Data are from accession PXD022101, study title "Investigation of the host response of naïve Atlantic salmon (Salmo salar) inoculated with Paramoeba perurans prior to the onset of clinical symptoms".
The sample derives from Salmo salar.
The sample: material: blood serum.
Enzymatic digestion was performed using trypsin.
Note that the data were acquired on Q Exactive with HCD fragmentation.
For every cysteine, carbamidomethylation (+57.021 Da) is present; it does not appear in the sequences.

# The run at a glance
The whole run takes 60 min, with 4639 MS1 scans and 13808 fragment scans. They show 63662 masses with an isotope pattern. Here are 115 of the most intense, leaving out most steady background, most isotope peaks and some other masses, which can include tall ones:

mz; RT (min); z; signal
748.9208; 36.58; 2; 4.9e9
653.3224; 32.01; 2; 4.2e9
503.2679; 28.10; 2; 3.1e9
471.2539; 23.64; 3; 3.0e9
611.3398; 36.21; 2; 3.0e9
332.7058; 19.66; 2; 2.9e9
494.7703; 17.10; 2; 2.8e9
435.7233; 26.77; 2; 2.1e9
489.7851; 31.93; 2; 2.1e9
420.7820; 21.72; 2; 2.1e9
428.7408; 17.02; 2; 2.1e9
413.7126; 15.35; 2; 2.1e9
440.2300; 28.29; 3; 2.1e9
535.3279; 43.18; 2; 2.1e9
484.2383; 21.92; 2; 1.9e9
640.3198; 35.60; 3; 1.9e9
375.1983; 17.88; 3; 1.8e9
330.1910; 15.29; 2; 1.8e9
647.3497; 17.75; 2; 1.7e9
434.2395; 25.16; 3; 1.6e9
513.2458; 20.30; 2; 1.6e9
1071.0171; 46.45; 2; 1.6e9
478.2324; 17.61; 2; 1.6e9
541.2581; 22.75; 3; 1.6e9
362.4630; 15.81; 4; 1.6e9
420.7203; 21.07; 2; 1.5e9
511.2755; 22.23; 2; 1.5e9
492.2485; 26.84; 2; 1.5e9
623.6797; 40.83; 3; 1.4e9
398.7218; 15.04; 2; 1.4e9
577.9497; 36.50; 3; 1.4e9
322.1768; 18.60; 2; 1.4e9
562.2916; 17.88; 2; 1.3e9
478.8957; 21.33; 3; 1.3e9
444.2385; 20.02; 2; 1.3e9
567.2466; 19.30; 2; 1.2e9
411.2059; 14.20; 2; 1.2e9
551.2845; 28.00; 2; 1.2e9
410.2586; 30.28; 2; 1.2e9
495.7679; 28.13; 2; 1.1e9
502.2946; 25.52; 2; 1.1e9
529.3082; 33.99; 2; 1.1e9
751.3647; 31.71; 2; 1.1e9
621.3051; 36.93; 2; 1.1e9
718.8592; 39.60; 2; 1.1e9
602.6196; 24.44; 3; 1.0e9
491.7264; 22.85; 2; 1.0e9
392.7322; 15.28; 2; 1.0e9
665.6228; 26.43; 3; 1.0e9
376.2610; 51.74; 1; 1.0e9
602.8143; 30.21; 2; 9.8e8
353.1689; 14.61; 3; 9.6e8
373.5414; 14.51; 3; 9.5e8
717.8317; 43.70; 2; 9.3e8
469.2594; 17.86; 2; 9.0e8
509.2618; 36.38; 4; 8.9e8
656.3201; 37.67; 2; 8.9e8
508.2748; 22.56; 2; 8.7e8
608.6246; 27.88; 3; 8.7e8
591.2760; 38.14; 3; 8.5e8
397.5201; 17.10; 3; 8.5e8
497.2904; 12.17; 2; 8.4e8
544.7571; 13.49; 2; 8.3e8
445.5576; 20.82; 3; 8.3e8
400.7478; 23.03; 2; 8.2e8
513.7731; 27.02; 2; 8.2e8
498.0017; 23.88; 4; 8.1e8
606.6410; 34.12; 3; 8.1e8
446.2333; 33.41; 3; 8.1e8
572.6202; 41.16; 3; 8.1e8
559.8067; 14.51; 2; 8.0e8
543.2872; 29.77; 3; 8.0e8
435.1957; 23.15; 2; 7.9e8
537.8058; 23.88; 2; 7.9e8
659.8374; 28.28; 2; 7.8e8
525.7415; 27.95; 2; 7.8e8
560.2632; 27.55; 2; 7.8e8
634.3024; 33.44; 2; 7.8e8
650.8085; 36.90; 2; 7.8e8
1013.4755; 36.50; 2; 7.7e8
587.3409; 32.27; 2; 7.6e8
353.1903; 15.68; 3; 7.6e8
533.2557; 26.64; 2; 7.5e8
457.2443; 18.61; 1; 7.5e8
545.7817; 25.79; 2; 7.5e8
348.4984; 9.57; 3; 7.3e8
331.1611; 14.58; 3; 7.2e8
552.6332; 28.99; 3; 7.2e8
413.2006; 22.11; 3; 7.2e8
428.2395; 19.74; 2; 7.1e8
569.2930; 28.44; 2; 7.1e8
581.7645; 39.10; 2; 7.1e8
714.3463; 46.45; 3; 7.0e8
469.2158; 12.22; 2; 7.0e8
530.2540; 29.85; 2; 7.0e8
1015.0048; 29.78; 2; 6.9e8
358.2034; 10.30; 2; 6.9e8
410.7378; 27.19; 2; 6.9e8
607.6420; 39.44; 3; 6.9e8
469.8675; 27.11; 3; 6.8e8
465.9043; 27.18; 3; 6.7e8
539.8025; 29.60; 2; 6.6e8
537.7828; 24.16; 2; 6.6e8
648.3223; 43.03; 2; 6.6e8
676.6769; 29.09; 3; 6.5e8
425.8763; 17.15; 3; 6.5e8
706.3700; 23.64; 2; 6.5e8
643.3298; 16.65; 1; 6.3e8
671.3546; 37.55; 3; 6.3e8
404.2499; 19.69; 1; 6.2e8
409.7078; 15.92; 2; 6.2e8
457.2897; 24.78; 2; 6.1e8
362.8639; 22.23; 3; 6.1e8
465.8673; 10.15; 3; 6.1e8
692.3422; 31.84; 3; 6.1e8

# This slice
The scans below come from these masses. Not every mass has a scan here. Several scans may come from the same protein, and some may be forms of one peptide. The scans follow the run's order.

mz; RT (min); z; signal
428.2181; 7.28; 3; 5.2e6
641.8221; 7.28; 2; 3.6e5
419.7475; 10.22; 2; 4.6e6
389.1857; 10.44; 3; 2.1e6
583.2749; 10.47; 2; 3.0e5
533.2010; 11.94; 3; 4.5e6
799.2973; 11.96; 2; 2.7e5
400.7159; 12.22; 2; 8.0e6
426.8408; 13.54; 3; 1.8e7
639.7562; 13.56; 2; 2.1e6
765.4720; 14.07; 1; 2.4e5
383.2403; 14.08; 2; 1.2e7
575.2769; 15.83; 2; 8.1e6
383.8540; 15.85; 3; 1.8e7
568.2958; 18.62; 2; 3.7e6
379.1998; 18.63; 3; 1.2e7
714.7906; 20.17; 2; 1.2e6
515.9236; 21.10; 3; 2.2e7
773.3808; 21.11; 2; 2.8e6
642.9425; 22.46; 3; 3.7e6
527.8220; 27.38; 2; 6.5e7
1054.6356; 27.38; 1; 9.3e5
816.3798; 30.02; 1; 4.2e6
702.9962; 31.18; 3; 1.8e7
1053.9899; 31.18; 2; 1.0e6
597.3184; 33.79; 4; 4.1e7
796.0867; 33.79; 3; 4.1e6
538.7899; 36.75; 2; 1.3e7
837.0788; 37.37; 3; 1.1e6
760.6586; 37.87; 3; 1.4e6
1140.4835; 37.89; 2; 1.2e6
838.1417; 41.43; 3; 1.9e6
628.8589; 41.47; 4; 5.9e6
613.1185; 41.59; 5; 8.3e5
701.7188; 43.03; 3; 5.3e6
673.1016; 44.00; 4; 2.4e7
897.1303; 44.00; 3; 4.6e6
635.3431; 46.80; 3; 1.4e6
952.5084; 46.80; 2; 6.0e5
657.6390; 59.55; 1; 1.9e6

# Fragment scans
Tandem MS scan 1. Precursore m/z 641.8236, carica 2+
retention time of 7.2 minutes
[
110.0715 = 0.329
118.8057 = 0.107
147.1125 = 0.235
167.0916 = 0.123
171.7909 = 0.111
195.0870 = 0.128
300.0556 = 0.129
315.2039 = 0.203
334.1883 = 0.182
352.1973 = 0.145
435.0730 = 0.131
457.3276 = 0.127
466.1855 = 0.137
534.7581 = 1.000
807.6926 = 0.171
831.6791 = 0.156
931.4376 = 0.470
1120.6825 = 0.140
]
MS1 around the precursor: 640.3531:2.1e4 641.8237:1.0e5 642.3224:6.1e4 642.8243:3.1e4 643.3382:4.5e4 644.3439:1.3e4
What it could be: {"ITHGQTGGESPAK": "90%"}
Fragment annotation: 110.0715 imm(H); 147.1125 y1; 167.0916 HG-CO internal; 195.0870 HG internal; 315.2039 y3; 334.1883 b3-H2O; 352.1973 b3; 534.7581 y11++; 931.4376 y10

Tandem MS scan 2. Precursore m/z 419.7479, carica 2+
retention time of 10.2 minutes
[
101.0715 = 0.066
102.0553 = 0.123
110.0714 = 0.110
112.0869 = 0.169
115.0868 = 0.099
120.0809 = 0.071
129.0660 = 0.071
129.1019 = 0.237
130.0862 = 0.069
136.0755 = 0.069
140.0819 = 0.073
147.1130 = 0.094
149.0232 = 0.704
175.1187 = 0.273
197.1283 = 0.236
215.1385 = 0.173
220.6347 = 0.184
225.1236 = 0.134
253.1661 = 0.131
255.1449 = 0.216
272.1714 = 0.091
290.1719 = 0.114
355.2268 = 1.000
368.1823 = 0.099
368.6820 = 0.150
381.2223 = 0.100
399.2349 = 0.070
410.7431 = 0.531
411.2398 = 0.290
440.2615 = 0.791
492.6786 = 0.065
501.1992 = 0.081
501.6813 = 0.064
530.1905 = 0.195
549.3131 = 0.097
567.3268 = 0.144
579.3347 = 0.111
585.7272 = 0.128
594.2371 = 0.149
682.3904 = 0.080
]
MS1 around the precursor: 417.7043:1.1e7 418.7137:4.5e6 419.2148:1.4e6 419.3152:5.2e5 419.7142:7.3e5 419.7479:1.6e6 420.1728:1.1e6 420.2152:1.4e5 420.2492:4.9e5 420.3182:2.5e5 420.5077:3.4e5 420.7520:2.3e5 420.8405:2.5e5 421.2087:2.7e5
What it could be: {"ELRPAPR": "98%"}
Fragment annotation: 102.0553 a1; 112.0869 imm(R-NH3); 175.1187 y1; 215.1385 a2; 220.6347 y4++; 225.1236 b2-H2O; 255.1449 y2-NH3; 272.1714 y2; 290.1719 y5-NH3++; 355.2268 y6++; 381.2223 b3-H2O; 399.2349 b3; 410.7431 prec-H2O++; 440.2615 y4; 549.3131 b5-H2O; 567.3268 b5; 579.3347 y5-NH3

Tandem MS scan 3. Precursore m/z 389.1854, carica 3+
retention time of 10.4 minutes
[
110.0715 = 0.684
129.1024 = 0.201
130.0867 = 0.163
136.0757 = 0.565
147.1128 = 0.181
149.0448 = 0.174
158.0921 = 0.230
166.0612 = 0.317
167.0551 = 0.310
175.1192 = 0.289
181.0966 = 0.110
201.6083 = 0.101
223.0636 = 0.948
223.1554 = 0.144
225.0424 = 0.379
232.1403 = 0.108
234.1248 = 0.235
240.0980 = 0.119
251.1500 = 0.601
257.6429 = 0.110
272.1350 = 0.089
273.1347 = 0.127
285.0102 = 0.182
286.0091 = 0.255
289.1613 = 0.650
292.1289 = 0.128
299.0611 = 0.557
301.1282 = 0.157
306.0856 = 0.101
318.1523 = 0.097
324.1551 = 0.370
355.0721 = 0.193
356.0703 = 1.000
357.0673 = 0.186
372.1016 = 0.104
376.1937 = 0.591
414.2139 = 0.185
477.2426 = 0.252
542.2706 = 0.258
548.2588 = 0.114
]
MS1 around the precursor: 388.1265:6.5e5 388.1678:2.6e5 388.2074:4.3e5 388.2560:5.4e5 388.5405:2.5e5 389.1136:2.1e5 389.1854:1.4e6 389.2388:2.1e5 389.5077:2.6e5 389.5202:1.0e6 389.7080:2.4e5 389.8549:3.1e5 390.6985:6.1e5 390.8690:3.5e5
What it could be: {"IHYQM[+15.9949]TSGGR": "99%"}
Fragment annotation: 110.0715 imm(H); 136.0757 imm(Y); 158.0921 y1-NH3; 175.1192 y1; 223.1554 a2; 232.1403 y2; 251.1500 b2; 272.1350 y3-NH3; 273.1347 HY-CO internal; 289.1613 y3; 292.1289 YQ internal; 301.1282 HY internal; 376.1937 y4; 414.2139 b3; 477.2426 y5; 542.2706 b4

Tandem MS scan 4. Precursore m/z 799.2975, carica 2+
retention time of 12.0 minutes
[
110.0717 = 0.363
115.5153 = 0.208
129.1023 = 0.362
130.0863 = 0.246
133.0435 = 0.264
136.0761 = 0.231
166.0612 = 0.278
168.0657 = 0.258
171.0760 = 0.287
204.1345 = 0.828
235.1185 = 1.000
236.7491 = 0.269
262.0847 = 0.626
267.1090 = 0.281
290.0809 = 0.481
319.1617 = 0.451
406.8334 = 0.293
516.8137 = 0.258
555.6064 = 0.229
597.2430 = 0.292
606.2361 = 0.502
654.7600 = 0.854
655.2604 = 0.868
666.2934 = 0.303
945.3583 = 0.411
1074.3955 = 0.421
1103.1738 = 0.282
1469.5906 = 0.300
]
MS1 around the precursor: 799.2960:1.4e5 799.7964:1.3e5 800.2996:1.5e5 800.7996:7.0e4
What it could be: {"CEPHESTCYDDGK": "99%"}
Fragment annotation: 110.0717 imm(H); 129.1023 y1-H2O; 130.0863 y1-NH3; 133.0435 a1; 136.0761 imm(Y); 204.1345 y2; 235.1185 PH internal; 262.0847 a2; 267.1090 HE internal; 290.0809 b2; 319.1617 y3; 597.2430 y5; 606.2361 y10++; 654.7600 y11++; 655.2604 y11++ M+1; 945.3583 y8; 1074.3955 y9

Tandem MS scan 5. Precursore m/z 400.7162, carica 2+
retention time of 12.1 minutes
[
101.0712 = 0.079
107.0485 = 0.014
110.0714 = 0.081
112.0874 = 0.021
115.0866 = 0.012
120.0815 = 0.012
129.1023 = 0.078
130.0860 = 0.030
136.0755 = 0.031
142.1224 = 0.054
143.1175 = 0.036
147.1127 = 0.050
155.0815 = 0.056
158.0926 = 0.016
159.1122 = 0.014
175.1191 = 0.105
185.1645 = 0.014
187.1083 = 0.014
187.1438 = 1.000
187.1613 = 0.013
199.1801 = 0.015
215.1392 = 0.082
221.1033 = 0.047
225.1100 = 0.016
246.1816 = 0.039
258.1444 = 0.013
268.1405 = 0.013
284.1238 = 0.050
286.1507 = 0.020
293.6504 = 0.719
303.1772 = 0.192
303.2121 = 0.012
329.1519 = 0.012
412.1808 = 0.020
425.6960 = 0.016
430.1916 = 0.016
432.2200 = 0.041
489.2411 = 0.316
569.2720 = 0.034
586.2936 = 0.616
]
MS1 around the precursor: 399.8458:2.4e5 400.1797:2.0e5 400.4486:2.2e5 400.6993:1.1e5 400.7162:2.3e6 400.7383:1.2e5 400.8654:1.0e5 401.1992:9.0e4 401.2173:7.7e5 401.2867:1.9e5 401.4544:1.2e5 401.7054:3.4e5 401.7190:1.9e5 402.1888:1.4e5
What it could be: {"TIPGEQR": "99%"}
Fragment annotation: 101.0712 imm(Q); 112.0874 imm(R-NH3); 155.0815 PG internal; 158.0926 y1-NH3; 175.1191 y1; 187.1438 a2; 215.1392 b2; 284.1238 PGE internal; 286.1507 y2-NH3; 293.6504 y5++; 303.1772 y2; 412.1808 PGEQ internal; 432.2200 y3; 489.2411 y4; 569.2720 y5-NH3; 586.2936 y5

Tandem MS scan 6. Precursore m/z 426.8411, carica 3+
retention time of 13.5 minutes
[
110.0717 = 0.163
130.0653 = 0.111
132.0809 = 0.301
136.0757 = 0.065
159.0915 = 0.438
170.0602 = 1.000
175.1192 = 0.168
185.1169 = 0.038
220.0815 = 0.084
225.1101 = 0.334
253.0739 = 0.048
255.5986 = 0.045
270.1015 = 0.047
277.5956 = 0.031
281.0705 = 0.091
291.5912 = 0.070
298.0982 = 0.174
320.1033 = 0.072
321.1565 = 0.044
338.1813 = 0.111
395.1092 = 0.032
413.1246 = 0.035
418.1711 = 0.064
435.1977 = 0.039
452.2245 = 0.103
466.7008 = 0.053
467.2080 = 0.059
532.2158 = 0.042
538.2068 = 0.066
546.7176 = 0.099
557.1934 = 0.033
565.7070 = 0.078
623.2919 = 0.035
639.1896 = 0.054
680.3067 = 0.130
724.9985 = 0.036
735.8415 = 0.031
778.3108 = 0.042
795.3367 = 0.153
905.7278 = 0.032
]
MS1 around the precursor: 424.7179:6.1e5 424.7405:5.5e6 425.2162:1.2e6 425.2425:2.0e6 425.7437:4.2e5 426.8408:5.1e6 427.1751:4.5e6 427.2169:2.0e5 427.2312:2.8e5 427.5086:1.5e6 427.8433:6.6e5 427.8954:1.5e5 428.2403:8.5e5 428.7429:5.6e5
What it could be: {"WCHDGGNNYR": "99%"}
Fragment annotation: 110.0717 imm(H); 136.0757 imm(Y); 159.0915 imm(W); 175.1192 y1; 321.1565 y2-NH3; 338.1813 y2; 413.1246 CHD internal; 435.1977 y3-NH3; 452.2245 y3; 466.7008 y8++; 538.2068 y9-NH3++; 546.7176 y9++; 623.2919 y5; 680.3067 y6; 778.3108 y7-NH3; 795.3367 y7

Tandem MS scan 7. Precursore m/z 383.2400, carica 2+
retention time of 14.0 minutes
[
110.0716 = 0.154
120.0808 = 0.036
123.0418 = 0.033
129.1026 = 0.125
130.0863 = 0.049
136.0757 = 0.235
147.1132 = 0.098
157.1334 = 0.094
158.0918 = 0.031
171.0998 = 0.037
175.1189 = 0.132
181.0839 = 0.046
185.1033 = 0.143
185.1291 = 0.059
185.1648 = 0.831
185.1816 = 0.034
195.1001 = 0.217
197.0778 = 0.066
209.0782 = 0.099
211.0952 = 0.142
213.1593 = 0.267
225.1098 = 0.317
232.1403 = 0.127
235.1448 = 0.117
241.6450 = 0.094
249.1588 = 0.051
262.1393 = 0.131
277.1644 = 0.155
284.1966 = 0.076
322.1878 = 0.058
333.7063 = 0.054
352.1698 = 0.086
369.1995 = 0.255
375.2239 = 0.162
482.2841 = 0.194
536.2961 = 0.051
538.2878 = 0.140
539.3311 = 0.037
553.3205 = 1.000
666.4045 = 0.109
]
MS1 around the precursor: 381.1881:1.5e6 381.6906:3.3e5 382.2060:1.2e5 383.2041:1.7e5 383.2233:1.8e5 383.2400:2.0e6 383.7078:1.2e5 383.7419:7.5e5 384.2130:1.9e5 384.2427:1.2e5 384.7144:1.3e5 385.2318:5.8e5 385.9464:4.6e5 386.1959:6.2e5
What it could be: {"VIALHGR": "99%"}
Fragment annotation: 110.0716 imm(H); 157.1334 IA-CO internal; 158.0918 y1-NH3; 175.1189 y1; 185.1291 IA internal; 185.1648 a2; 213.1593 b2; 232.1403 y2; 241.6450 y4++; 277.1644 y5++; 284.1966 b3; 322.1878 ALH internal; 333.7063 y6++; 352.1698 y3-NH3; 369.1995 y3; 482.2841 y4; 536.2961 y5-NH3; 553.3205 y5; 666.4045 y6

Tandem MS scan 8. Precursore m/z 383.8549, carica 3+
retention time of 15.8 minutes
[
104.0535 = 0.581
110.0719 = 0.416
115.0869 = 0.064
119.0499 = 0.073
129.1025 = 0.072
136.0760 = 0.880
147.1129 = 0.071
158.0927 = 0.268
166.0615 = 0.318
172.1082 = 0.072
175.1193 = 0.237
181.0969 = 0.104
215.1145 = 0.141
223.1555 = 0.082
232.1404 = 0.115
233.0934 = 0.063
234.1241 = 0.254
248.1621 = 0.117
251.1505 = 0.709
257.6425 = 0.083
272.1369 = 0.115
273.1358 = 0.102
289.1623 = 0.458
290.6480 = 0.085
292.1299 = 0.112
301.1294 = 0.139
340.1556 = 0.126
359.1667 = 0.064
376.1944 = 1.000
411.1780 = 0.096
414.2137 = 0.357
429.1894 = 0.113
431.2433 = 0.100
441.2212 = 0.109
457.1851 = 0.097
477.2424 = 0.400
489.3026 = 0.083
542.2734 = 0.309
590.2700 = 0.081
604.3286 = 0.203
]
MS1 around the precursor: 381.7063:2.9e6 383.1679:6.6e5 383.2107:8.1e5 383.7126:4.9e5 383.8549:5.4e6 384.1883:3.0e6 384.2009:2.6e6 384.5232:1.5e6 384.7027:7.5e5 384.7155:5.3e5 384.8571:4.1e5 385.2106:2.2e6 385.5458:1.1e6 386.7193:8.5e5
Against scan 3, the neutral mass is about 15.99 Da lighter. Shared peaks include that scan's b2, b3, b4, y1, y2, y3, y4 and y5.
What it could be: {"IHYQMTSGGR": "99%"}
Fragment annotation: 104.0535 imm(M); 110.0719 imm(H); 136.0760 imm(Y); 158.0927 y1-NH3; 175.1193 y1; 215.1145 y2-NH3; 223.1555 a2; 232.1404 y2; 233.0934 MT internal; 251.1505 b2; 272.1369 y3-NH3; 273.1358 HY-CO internal; 289.1623 y3; 292.1299 YQ internal; 301.1294 HY internal; 359.1667 y4-NH3; 376.1944 y4; 414.2137 b3; 429.1894 HYQ internal; 477.2424 y5; 542.2734 b4; 590.2700 y6-H2O

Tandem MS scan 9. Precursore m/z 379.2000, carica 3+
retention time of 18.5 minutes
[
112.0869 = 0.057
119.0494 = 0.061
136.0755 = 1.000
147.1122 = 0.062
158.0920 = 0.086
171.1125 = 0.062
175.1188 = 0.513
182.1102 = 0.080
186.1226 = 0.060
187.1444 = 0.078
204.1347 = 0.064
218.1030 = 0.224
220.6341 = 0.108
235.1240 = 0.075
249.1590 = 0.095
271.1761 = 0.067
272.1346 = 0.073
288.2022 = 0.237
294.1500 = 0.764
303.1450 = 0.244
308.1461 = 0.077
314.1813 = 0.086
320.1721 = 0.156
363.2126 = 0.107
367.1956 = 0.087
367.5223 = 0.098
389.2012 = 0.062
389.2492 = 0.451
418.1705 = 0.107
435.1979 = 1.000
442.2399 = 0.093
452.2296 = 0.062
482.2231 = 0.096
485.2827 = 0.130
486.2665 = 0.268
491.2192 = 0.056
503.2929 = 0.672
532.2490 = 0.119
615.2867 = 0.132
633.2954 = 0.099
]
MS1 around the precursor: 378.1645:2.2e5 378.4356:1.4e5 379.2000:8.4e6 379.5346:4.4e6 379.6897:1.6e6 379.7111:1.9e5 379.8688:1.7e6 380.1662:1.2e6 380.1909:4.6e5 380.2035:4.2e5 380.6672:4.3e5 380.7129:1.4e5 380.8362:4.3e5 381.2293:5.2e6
What it could be: {"YRDPTNTLR": "99%"}
Fragment annotation: 112.0869 imm(R-NH3); 136.0755 imm(Y); 158.0920 y1-NH3; 175.1188 y1; 186.1226 y3-H2O++; 218.1030 b3++; 271.1761 y2-NH3; 272.1346 RD internal; 288.2022 y2; 303.1450 b2-NH3; 308.1461 b5-H2O++; 320.1721 b2; 389.2492 y3; 418.1705 b3-NH3; 435.1979 b3; 485.2827 y4-H2O; 486.2665 y4-NH3; 503.2929 y4; 532.2490 b4; 615.2867 b5-H2O; 633.2954 b5

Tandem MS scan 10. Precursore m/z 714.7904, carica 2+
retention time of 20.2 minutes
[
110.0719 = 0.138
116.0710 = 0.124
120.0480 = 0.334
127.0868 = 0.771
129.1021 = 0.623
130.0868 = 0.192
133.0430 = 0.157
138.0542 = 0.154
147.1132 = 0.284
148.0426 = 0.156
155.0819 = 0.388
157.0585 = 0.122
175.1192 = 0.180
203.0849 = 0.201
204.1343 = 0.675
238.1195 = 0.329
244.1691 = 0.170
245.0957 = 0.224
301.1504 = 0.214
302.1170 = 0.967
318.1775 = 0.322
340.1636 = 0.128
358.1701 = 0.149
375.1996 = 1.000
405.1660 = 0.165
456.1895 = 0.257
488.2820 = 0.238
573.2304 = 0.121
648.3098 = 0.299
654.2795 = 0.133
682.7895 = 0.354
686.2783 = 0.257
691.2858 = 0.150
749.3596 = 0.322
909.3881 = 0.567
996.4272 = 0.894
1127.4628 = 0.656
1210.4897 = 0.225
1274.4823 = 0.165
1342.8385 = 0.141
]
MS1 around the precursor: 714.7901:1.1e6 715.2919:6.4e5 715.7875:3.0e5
What it could be: {"GPM[+15.9949]MSCTCLGNGK": "99%"}
Fragment annotation: 127.0868 a2; 129.1021 y1-H2O; 130.0868 y1-NH3; 133.0430 imm(C(cam)); 147.1132 y1; 155.0819 b2; 204.1343 y2; 238.1195 b3-CH4SO; 245.0957 PM[+15.9949] internal; 301.1504 y3-NH3; 302.1170 b3; 318.1775 y3; 358.1701 y4-NH3; 375.1996 y4; 456.1895 b5-CH4SO; 488.2820 y5; 648.3098 y6; 654.2795 y12-CH4SO++; 682.7895 prec-CH4SO++; 686.2783 y12++; 749.3596 y7; 909.3881 y8; 996.4272 y9; 1127.4628 y10; 1274.4823 y11

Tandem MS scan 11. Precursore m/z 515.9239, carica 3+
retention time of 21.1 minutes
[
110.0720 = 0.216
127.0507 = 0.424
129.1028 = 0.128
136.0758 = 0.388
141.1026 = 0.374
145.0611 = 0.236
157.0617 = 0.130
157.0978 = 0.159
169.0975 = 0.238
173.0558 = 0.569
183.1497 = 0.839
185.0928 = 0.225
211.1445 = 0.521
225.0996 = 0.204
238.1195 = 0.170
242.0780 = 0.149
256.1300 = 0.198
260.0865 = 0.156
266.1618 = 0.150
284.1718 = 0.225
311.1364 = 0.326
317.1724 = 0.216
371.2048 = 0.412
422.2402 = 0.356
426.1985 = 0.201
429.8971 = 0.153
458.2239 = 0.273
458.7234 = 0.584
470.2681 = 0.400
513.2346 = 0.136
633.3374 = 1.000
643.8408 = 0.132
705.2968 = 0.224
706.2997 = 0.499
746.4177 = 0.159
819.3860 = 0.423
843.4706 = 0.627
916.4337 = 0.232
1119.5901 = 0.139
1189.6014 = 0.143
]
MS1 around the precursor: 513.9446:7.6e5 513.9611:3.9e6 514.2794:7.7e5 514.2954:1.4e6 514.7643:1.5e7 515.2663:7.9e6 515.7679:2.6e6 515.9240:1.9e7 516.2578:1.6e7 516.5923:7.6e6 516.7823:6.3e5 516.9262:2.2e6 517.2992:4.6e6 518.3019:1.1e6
What it could be: {"GDSPASSTPIYVSHK": "99%"}
Fragment annotation: 110.0720 imm(H); 129.1028 y1-H2O; 136.0758 imm(Y); 141.1026 PA-CO internal; 145.0611 a2; 157.0978 SP-CO internal; 169.0975 PA internal; 173.0558 b2; 183.1497 PI-CO internal; 185.0928 SP internal; 211.1445 PI internal; 225.0996 SH internal; 238.1195 SPA-H2O internal; 242.0780 b3-H2O; 256.1300 SPA internal; 260.0865 b3; 266.1618 y2-H2O; 284.1718 y2; 317.1724 y5++; 371.2048 y3; 422.2402 y7++; 470.2681 y4; 633.3374 y5; 643.8408 y12++; 746.4177 y6; 843.4706 y7; 1189.6014 y11

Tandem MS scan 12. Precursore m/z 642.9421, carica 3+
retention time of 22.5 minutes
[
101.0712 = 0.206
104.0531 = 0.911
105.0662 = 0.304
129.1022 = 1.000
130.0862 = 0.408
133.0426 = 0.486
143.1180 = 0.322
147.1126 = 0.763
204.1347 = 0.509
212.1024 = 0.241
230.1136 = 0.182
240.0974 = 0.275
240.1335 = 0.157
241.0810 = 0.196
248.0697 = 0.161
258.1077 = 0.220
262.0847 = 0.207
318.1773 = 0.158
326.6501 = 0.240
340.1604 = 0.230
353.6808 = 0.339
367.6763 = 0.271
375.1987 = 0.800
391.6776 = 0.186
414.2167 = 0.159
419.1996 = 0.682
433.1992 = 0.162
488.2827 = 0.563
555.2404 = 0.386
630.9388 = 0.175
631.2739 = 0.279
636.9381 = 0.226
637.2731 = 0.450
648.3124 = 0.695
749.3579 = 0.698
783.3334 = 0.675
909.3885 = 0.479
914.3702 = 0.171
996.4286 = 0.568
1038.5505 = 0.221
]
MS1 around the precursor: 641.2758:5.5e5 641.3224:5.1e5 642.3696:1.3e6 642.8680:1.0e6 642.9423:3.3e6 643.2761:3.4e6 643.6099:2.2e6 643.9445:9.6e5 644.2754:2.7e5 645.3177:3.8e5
Against scan 10, the neutral mass is about 498.24 Da heavier. The peaks in common include scan 10's y2, y3, y4, y5, y6, y7, y8 and y9.
What it could be: {"QEEKGPMMSCTCLGNGK": "99%"}
Fragment annotation: 101.0712 a1; 104.0531 imm(M); 129.1022 y1-H2O; 130.0862 y1-NH3; 133.0426 imm(C(cam)); 147.1126 y1; 204.1347 y2; 230.1136 a2; 240.0974 b2-H2O; 241.0810 b2-NH3; 248.0697 SC internal; 258.1077 b2; 262.0847 CT internal; 318.1773 y3; 326.6501 b6-NH3++; 375.1987 y4; 391.6776 b7-H2O++; 414.2167 KGPM internal; 488.2827 y5; 555.2404 b5-NH3; 636.9381 prec-H2O+++; 637.2731 prec-NH3+++; 648.3124 y6; 749.3579 y7; 783.3334 b7-NH3; 909.3885 y8; 914.3702 b8-NH3; 996.4286 y9

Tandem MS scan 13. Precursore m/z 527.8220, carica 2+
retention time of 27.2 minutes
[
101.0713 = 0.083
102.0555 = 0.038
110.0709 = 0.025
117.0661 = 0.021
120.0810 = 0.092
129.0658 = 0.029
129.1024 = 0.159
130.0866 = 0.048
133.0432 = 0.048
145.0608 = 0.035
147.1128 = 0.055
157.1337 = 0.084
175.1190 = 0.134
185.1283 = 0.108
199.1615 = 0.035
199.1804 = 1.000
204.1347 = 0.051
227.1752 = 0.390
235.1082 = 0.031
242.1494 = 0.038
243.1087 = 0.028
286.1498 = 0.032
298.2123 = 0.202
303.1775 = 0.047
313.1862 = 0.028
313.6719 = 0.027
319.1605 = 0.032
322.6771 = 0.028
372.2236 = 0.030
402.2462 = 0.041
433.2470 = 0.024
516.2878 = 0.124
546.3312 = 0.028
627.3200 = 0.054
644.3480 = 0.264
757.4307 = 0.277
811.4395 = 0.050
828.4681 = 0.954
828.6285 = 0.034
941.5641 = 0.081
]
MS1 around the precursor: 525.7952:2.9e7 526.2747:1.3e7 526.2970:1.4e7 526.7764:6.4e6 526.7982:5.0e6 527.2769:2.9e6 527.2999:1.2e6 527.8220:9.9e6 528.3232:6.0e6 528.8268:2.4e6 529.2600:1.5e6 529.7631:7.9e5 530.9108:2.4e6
What it could be: {"IIALQNVQR": "99%"}
Fragment annotation: 101.0713 imm(Q); 157.1337 IA-CO internal; 175.1190 y1; 185.1283 IA internal; 199.1804 a2; 227.1752 b2; 242.1494 LQ internal; 243.1087 QN internal; 286.1498 y2-NH3; 298.2123 b3; 303.1775 y2; 313.1862 ALQ internal; 322.6771 y5++; 402.2462 y3; 516.2878 y4; 627.3200 y5-NH3; 644.3480 y5; 757.4307 y6; 811.4395 y7-NH3; 828.4681 y7

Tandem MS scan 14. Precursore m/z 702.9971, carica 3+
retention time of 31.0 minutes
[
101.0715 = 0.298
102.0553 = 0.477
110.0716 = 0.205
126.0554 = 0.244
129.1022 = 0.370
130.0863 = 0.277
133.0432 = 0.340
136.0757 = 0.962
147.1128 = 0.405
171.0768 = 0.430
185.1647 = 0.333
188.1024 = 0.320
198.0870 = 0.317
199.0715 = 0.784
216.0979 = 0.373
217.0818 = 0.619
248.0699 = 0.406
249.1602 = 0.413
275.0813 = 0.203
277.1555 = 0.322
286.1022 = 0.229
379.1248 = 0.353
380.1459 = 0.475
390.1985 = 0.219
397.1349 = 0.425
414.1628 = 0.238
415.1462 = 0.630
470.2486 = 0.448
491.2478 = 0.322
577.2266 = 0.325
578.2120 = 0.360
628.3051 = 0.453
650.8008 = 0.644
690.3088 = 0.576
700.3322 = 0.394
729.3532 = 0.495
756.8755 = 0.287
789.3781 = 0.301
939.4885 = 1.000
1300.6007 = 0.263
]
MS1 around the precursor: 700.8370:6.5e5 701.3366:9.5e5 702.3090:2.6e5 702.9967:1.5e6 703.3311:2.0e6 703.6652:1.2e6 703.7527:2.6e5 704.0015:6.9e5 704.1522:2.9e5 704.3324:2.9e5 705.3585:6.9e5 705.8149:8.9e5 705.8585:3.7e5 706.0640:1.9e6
What it could be: {"QSSEYLVSCNPLTHTNEK": "99%"}
Fragment annotation: 101.0715 a1; 102.0553 imm(E); 110.0716 imm(H); 129.1022 y1-H2O; 130.0863 y1-NH3; 133.0432 imm(C(cam)); 136.0757 imm(Y); 147.1128 y1; 188.1024 a2; 198.0870 b2-H2O; 199.0715 b2-NH3; 216.0979 b2; 217.0818 SE internal; 248.0699 SC internal; 249.1602 YL-CO internal; 275.0813 CN internal; 277.1555 YL internal; 286.1022 b3-NH3; 380.1459 SEY internal; 390.1985 y3; 414.1628 b4-H2O; 415.1462 b4-NH3; 470.2486 y8++; 491.2478 y4; 577.2266 b5-H2O; 578.2120 b5-NH3; 628.3051 y5; 650.8008 y11++; 690.3088 b6-H2O; 700.3322 y12++; 729.3532 y6; 756.8755 y13++; 789.3781 b7-H2O; 939.4885 y8; 1300.6007 y11

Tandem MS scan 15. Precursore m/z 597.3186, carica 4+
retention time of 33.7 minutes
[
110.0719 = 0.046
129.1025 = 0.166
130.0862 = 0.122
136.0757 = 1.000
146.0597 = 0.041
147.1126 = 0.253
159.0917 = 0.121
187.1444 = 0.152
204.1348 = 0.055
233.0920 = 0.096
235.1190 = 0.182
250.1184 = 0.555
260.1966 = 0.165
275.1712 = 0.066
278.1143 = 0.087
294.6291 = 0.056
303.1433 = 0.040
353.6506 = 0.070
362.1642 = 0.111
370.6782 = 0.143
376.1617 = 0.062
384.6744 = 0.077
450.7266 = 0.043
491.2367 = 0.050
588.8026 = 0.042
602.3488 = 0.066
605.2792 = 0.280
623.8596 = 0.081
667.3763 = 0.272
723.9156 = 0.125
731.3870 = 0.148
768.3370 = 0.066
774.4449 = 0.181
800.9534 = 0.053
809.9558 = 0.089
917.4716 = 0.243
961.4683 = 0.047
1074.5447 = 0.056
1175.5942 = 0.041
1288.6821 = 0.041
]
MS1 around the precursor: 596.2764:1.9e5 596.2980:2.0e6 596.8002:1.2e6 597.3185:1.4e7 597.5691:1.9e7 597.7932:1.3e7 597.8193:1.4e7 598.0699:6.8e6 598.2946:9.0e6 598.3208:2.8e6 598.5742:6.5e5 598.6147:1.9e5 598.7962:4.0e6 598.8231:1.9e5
What it could be: {"PHAGQNYATISGLRPGTEYIIK": "99%"}
Fragment annotation: 110.0719 imm(H); 129.1025 y1-H2O; 130.0862 y1-NH3; 136.0757 imm(Y); 147.1126 y1; 187.1444 y3++; 235.1190 b2; 250.1184 NY-CO internal; 260.1966 y2; 278.1143 NY internal; 294.6291 b6-NH3++; 303.1433 b6++; 376.1617 b7-NH3++; 384.6744 b7++; 491.2367 b5; 605.2792 b6; 623.8596 y11++; 667.3763 y12++; 723.9156 y13++; 768.3370 b7; 774.4449 y14++; 800.9534 y15-H2O++; 809.9558 y15++

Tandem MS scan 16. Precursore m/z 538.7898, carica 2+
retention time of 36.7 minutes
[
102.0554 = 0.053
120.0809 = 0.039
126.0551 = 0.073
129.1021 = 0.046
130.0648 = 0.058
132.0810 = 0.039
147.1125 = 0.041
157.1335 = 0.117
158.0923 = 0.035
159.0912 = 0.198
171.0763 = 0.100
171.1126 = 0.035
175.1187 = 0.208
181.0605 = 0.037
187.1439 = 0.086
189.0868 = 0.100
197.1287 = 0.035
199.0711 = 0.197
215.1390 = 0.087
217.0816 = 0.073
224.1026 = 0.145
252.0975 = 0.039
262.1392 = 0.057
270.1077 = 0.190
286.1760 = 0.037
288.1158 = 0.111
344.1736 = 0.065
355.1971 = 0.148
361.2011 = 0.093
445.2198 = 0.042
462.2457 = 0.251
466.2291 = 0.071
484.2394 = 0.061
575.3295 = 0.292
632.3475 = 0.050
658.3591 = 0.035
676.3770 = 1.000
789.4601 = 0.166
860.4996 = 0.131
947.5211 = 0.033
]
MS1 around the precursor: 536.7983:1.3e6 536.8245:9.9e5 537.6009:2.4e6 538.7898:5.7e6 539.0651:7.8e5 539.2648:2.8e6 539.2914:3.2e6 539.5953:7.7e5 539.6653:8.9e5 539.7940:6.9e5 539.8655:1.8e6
What it could be: {"ESAITLTWR": "99%"}
Fragment annotation: 102.0554 a1; 158.0923 y1-NH3; 159.0912 imm(W); 175.1187 y1; 187.1439 IT-CO internal; 189.0868 a2; 197.1287 IT-H2O internal; 199.0711 b2-H2O; 215.1390 IT internal; 217.0816 b2; 270.1077 b3-H2O; 286.1760 AIT internal; 288.1158 b3; 344.1736 y2-NH3; 361.2011 y2; 445.2198 y3-NH3; 462.2457 y3; 484.2394 b5-H2O; 575.3295 y4; 676.3770 y5; 789.4601 y6; 860.4996 y7; 947.5211 y8

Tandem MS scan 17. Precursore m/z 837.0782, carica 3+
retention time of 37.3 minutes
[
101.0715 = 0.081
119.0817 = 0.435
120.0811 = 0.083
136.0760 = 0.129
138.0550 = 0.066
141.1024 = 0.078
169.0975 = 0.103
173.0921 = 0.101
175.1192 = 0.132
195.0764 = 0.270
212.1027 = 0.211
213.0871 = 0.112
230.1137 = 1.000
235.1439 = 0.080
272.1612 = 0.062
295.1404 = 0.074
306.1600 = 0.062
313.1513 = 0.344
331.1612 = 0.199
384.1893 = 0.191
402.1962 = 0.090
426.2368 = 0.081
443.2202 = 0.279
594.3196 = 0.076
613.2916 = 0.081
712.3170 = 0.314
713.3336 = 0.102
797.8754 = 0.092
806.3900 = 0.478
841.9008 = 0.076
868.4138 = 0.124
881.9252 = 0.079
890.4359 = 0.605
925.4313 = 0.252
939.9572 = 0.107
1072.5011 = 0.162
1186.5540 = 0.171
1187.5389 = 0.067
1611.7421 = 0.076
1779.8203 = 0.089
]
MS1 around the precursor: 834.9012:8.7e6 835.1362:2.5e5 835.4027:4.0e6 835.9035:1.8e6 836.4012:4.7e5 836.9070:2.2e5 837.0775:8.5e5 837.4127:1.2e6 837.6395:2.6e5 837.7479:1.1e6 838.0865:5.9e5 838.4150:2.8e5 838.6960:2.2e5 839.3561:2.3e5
What it could be: {"TQTQTAVPAPTNLNFGGVGPDHMR": "99%"}
Fragment annotation: 101.0715 imm(Q); 120.0811 imm(F); 141.1024 PA-CO internal; 169.0975 PA internal; 173.0921 TA internal; 175.1192 y1; 212.1027 b2-H2O; 213.0871 b2-NH3; 230.1137 b2; 272.1612 TAV internal; 306.1600 y2; 313.1513 b3-H2O; 331.1612 b3; 384.1893 APTN internal; 402.1962 TQTA internal; 426.2368 PTNL internal; 443.2202 y3; 613.2916 b6-H2O; 712.3170 y6; 797.8754 y15-NH3++; 806.3900 y15++; 841.9008 y16++; 868.4138 y8; 881.9252 y17-NH3++; 890.4359 y17++; 925.4313 y9; 1072.5011 y10; 1186.5540 y11

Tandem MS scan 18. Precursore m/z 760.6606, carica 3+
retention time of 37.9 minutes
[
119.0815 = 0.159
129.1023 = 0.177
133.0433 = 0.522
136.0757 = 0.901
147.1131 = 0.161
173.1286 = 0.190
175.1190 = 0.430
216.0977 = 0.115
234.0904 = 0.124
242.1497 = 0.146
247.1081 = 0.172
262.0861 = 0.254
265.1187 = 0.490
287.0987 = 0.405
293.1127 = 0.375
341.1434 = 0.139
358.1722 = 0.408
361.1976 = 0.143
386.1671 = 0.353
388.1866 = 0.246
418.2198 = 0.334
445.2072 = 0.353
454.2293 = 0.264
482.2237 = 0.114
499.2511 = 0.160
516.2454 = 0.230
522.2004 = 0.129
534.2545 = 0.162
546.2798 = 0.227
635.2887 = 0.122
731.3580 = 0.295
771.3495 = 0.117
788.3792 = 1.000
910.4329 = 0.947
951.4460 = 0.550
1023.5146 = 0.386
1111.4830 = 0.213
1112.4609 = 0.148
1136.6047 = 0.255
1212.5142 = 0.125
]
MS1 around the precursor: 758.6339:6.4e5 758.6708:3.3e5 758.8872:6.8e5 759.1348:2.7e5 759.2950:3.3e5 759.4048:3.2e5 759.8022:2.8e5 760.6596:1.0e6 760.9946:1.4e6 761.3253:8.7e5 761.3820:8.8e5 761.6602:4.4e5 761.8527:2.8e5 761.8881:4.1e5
What it could be: {"EYLGAICTCTCYGGQQGWR": "99%"}
Fragment annotation: 133.0433 imm(C(cam)); 136.0757 imm(Y); 175.1190 y1; 234.0904 CT-CO internal; 242.1497 LGA internal; 262.0861 CT internal; 265.1187 a2; 293.1127 b2; 361.1976 y2; 388.1866 b3-H2O; 418.2198 y3; 445.2072 b4-H2O; 516.2454 b5-H2O; 534.2545 b5; 546.2798 y4; 731.3580 y6; 771.3495 y7-NH3; 788.3792 y7; 951.4460 y8; 1111.4830 y9; 1212.5142 y10
Further peaks fit a co-eluting peptide: GDNVILPCTYIEK [z=2] - 147.1131 y1; 287.0987 b3; 386.1671 b4; 499.2511 b5; 910.4329 y7; 1023.5146 y8; 1136.6047 y9

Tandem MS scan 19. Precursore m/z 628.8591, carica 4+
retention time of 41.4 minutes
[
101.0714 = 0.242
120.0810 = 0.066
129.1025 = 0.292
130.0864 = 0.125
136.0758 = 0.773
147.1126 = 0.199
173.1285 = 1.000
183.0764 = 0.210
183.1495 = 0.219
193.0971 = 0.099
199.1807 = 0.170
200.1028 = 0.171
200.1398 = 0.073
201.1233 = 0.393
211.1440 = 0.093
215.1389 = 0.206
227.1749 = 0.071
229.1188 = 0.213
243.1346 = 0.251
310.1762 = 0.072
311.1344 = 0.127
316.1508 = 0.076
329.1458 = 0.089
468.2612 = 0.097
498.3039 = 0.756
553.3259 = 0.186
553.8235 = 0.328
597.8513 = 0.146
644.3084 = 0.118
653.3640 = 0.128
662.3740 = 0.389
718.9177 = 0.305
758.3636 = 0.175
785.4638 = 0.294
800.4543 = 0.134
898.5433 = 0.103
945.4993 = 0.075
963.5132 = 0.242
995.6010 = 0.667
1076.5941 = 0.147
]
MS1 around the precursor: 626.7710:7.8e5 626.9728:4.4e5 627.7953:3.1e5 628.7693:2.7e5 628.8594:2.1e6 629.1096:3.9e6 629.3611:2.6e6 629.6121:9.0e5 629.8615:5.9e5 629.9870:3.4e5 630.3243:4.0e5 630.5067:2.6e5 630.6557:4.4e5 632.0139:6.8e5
What it could be: {"AKVETITGYLIEAQPLGGSRPAIK": "90%"}
Fragment annotation: 101.0714 imm(Q); 129.1025 y1-H2O; 130.0864 y1-NH3; 136.0758 imm(Y); 147.1126 y1; 183.1495 PL-CO internal; 199.1807 LI-CO internal; 200.1028 AQ internal; 200.1398 b2; 201.1233 VE-CO internal; 211.1440 PL internal; 215.1389 TI internal; 227.1749 LI internal; 229.1188 VE internal; 243.1346 IE internal; 311.1344 EAQ-H2O internal; 329.1458 EAQ internal; 498.3039 y10++; 553.3259 y11-H2O++; 553.8235 y11-NH3++; 597.8513 y12++; 653.3640 y13-H2O++; 662.3740 y13++; 718.9177 y14++; 785.4638 y8; 800.4543 b8; 898.5433 y9; 945.4993 b9-H2O; 963.5132 b9; 995.6010 y10; 1076.5941 b10

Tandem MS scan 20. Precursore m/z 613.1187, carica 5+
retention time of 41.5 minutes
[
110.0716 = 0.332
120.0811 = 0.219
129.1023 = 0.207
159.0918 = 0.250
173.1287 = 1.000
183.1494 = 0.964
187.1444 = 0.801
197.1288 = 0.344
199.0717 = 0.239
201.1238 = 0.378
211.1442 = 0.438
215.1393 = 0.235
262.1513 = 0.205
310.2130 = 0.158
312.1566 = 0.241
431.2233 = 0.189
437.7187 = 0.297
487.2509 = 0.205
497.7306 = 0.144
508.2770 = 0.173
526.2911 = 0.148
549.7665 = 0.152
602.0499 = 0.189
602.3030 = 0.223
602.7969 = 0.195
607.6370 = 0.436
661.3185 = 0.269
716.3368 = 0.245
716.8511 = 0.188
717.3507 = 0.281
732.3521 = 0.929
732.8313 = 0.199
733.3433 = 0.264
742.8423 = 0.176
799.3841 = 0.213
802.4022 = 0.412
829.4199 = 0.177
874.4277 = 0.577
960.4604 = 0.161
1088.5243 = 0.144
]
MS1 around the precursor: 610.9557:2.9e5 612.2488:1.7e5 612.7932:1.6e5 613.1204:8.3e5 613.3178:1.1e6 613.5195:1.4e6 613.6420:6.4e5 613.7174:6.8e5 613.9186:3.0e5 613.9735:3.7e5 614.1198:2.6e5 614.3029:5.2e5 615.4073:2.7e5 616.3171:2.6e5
What it could be: {"ESLLTLPLPNRPGGYDHLDVPEEKESR": "60%"}
Fragment annotation: 110.0716 imm(H); 199.0717 b2-H2O; 262.1513 y2; 312.1566 b3-H2O; 437.7187 y7++; 487.2509 y8++; 526.2911 b5-H2O; 661.3185 y11-NH3++; 732.3521 y19+++; 802.4022 y21+++; 874.4277 y7; 1088.5243 y9

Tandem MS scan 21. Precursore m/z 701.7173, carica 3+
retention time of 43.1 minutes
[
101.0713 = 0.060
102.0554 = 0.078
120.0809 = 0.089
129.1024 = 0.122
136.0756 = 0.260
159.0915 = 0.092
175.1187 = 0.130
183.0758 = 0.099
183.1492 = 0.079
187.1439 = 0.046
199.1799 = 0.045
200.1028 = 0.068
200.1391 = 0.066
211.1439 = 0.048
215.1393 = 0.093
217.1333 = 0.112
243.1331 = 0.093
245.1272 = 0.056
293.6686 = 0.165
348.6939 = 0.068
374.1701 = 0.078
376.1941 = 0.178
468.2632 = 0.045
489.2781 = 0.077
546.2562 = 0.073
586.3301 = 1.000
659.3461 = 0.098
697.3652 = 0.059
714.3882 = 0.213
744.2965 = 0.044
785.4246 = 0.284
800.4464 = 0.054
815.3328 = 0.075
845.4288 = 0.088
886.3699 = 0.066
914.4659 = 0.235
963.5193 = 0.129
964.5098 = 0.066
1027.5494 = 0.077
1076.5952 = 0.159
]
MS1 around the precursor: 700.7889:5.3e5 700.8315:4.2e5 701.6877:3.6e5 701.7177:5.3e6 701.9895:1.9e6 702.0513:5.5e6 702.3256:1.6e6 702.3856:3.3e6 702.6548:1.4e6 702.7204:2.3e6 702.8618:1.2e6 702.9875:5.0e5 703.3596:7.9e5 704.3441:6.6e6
Against scan 19, the neutral mass is about 409.28 Da lighter. The peaks in common include scan 19's b2, b8, b9 and b10. Shifted by that mass, divided by the ion's charge: that scan's y8 to 376.1941 (y4 here), y9 to 489.2781 (y5 here), y10 to 586.3301 (y6 here), y10++ to 293.6686 (y6++ here).
What it could be: {"AKVETITGYLIEAQPLGGSR": "99%"}
Fragment annotation: 101.0713 imm(Q); 102.0554 imm(E); 136.0756 imm(Y); 175.1187 y1; 183.1492 PL-CO internal; 187.1439 TI-CO internal; 200.1028 AQ internal; 200.1391 b2; 211.1439 PL internal; 215.1393 TI internal; 243.1331 IE internal; 245.1272 y2-NH3; 293.6686 y6++; 348.6939 y7-H2O++; 376.1941 y4; 489.2781 y5; 586.3301 y6; 697.3652 y7-NH3; 714.3882 y7; 785.4246 y8; 800.4464 b8; 914.4659 y9; 963.5193 b9; 1027.5494 y10; 1076.5952 b10

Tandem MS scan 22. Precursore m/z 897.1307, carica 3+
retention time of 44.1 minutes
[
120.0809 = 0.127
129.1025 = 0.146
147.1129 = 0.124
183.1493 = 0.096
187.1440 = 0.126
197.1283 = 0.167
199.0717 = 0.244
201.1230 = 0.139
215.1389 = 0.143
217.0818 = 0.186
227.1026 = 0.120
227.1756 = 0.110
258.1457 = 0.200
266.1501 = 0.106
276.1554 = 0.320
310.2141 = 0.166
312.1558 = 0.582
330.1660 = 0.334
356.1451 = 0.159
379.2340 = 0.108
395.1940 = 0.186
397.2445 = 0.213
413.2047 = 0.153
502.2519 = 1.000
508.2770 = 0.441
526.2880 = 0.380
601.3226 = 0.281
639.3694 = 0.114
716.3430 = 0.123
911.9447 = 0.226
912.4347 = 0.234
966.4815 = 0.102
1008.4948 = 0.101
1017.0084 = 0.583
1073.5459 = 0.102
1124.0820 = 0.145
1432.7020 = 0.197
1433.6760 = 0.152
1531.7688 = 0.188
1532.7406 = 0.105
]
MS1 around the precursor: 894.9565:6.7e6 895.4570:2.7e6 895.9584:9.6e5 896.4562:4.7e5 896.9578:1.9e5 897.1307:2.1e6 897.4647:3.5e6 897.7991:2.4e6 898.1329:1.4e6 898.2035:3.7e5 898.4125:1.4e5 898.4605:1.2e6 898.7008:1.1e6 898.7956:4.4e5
What it could be: {"ESLLTLPLPNRPGGYDHLDVPEEK": "99%"}
Fragment annotation: 129.1025 y1-H2O; 147.1129 y1; 187.1440 LT-CO internal; 197.1283 VP internal; 199.0717 b2-H2O; 201.1230 SL internal; 215.1389 LT internal; 217.0818 b2; 227.1026 PE internal; 227.1756 LL internal; 258.1457 y2-H2O; 276.1554 y2; 312.1558 b3-H2O; 330.1660 b3; 356.1451 PEE internal; 502.2519 y4; 526.2880 b5-H2O; 601.3226 y5; 639.3694 b6-H2O; 716.3430 y6; 911.9447 y16++; 966.4815 y8; 1008.4948 y18-NH3++; 1017.0084 y18++; 1073.5459 y19++; 1124.0820 y20++

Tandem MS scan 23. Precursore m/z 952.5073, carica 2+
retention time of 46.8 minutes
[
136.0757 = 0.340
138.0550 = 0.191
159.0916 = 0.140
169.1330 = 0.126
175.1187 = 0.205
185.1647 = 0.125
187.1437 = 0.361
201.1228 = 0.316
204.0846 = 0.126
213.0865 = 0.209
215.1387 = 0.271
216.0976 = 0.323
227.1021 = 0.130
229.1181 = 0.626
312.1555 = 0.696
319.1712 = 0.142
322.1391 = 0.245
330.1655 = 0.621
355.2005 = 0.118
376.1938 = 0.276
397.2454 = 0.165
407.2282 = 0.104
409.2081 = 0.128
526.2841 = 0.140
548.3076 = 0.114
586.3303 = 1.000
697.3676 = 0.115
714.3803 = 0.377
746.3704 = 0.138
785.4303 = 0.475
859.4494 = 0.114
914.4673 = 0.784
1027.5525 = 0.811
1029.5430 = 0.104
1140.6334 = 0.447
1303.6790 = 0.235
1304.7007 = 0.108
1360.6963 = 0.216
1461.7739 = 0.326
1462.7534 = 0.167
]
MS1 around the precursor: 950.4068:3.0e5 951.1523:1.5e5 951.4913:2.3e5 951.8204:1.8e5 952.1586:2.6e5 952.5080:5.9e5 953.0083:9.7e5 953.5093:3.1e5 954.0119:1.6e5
Compared with scan 21, this peptide measures about 199.13 Da lighter. Recurring here: scan 21's y1, y4, y6, y7, y8, y9 and y10.
What it could be: {"VETITGYLIEAQPLGGSR": "99%"}
Fragment annotation: 136.0757 imm(Y); 175.1187 y1; 187.1437 TI-CO internal; 201.1228 a2; 215.1387 TI internal; 229.1181 b2; 312.1555 b3-H2O; 319.1712 y3; 322.1391 TGY internal; 330.1655 b3; 376.1938 y4; 526.2841 b5-H2O; 586.3303 y6; 697.3676 y7-NH3; 714.3803 y7; 746.3704 b7-H2O; 785.4303 y8; 859.4494 b8-H2O; 914.4673 y9; 1027.5525 y10; 1140.6334 y11; 1461.7739 y14

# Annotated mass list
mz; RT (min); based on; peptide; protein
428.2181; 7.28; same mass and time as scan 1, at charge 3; ITHGQTGGESPAK; Fibronectin (A0ABM3D8R4)
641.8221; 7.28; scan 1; ITHGQTGGESPAK; Fibronectin (A0ABM3D8R4)
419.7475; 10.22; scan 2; ELRPAPR; Fibronectin (A0ABM3D8R4)
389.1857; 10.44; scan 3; IHYQM[+15.9949]TSGGR; Fibronectin (A0ABM3D8R4)
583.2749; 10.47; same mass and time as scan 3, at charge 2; IHYQM[+15.9949]TSGGR; Fibronectin (A0ABM3D8R4)
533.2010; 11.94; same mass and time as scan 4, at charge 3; CEPHESTCYDDGK; Fibronectin (A0ABM3D8R4)
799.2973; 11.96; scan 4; CEPHESTCYDDGK; Fibronectin (A0ABM3D8R4)
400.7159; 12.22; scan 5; TIPGEQR; Fibronectin (A0ABM3D8R4)
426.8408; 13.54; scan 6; WCHDGGNNYR; Fibronectin (A0ABM3D8R4)
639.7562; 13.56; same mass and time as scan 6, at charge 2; WCHDGGNNYR; Fibronectin (A0ABM3D8R4)
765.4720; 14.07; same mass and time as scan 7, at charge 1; VIALHGR; Fibronectin (A0ABM3D8R4)
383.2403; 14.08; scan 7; VIALHGR; Fibronectin (A0ABM3D8R4)
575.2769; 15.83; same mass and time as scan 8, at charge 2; IHYQMTSGGR; Fibronectin (A0ABM3D8R4)
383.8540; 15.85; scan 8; IHYQMTSGGR; Fibronectin (A0ABM3D8R4)
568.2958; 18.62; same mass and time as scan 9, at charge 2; YRDPTNTLR; Fibronectin (A0ABM3D8R4)
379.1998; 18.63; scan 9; YRDPTNTLR; Fibronectin (A0ABM3D8R4)
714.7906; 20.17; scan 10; GPM[+15.9949]MSCTCLGNGK; Fibronectin (A0ABM3D8R4)
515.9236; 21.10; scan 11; GDSPASSTPIYVSHK; Fibronectin (A0ABM3D8R4)
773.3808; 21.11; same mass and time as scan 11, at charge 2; GDSPASSTPIYVSHK; Fibronectin (A0ABM3D8R4)
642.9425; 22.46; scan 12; QEEKGPMMSCTCLGNGK; Fibronectin (A0ABM3D8R4)
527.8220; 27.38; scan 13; IIALQNVQR; Fibronectin (A0ABM3D8R4)
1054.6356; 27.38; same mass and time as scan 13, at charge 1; IIALQNVQR; Fibronectin (A0ABM3D8R4)
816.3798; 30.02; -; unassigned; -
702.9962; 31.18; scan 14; QSSEYLVSCNPLTHTNEK; Fibronectin (A0ABM3D8R4)
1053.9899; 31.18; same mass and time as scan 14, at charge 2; QSSEYLVSCNPLTHTNEK; Fibronectin (A0ABM3D8R4)
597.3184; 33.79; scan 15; PHAGQNYATISGLRPGTEYIIK; Fibronectin (A0ABM3D8R4)
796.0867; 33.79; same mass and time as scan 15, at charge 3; PHAGQNYATISGLRPGTEYIIK; Fibronectin (A0ABM3D8R4)
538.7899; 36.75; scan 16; ESAITLTWR; Fibronectin (A0ABM3D8R4)
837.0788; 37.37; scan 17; TQTQTAVPAPTNLNFGGVGPDHMR; Fibronectin (A0ABM3D8R4)
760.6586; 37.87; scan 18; EYLGAICTCTCYGGQQGWR; Fibronectin (A0ABM3D8R4)
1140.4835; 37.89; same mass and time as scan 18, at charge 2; EYLGAICTCTCYGGQQGWR; Fibronectin (A0ABM3D8R4)
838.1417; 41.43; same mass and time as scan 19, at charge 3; AKVETITGYLIEAQPLGGSRPAIK; Fibronectin (A0ABM3D8R4)
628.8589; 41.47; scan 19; AKVETITGYLIEAQPLGGSRPAIK; Fibronectin (A0ABM3D8R4)
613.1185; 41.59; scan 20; ESLLTLPLPNRPGGYDHLDVPEEKESR (uncertain); Fibronectin (A0ABM3D8R4), if the peptide is right
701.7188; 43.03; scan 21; AKVETITGYLIEAQPLGGSR; Fibronectin (A0ABM3D8R4)
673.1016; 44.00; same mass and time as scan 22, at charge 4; ESLLTLPLPNRPGGYDHLDVPEEK; Fibronectin (A0ABM3D8R4)
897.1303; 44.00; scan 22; ESLLTLPLPNRPGGYDHLDVPEEK; Fibronectin (A0ABM3D8R4)
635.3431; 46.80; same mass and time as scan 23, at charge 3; VETITGYLIEAQPLGGSR; Fibronectin (A0ABM3D8R4)
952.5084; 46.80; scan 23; VETITGYLIEAQPLGGSR; Fibronectin (A0ABM3D8R4)
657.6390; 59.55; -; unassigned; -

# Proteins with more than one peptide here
- Scans 1, 2, 3, 4, 5, 6, 7, 8, 9, 10, 11, 12, 13, 14, 15, 16, 17, 18, 19, 21, 22 and 23: 21 peptides of Fibronectin (LOC100380696, A0ABM3D8R4). These scans cover residues 1363-1386, 1495-1504, 1584-1596, 1629-1643, 1780-1786, 1807-1813, 1932-1964, 1966-1972, 2061-2091, 2104-2127, 2230-2247, 2353-2362, 2370-2386, 2391-2403, 2414-2432 and 2453-2461 of its 2492 residues. Scan 20 may belong here too.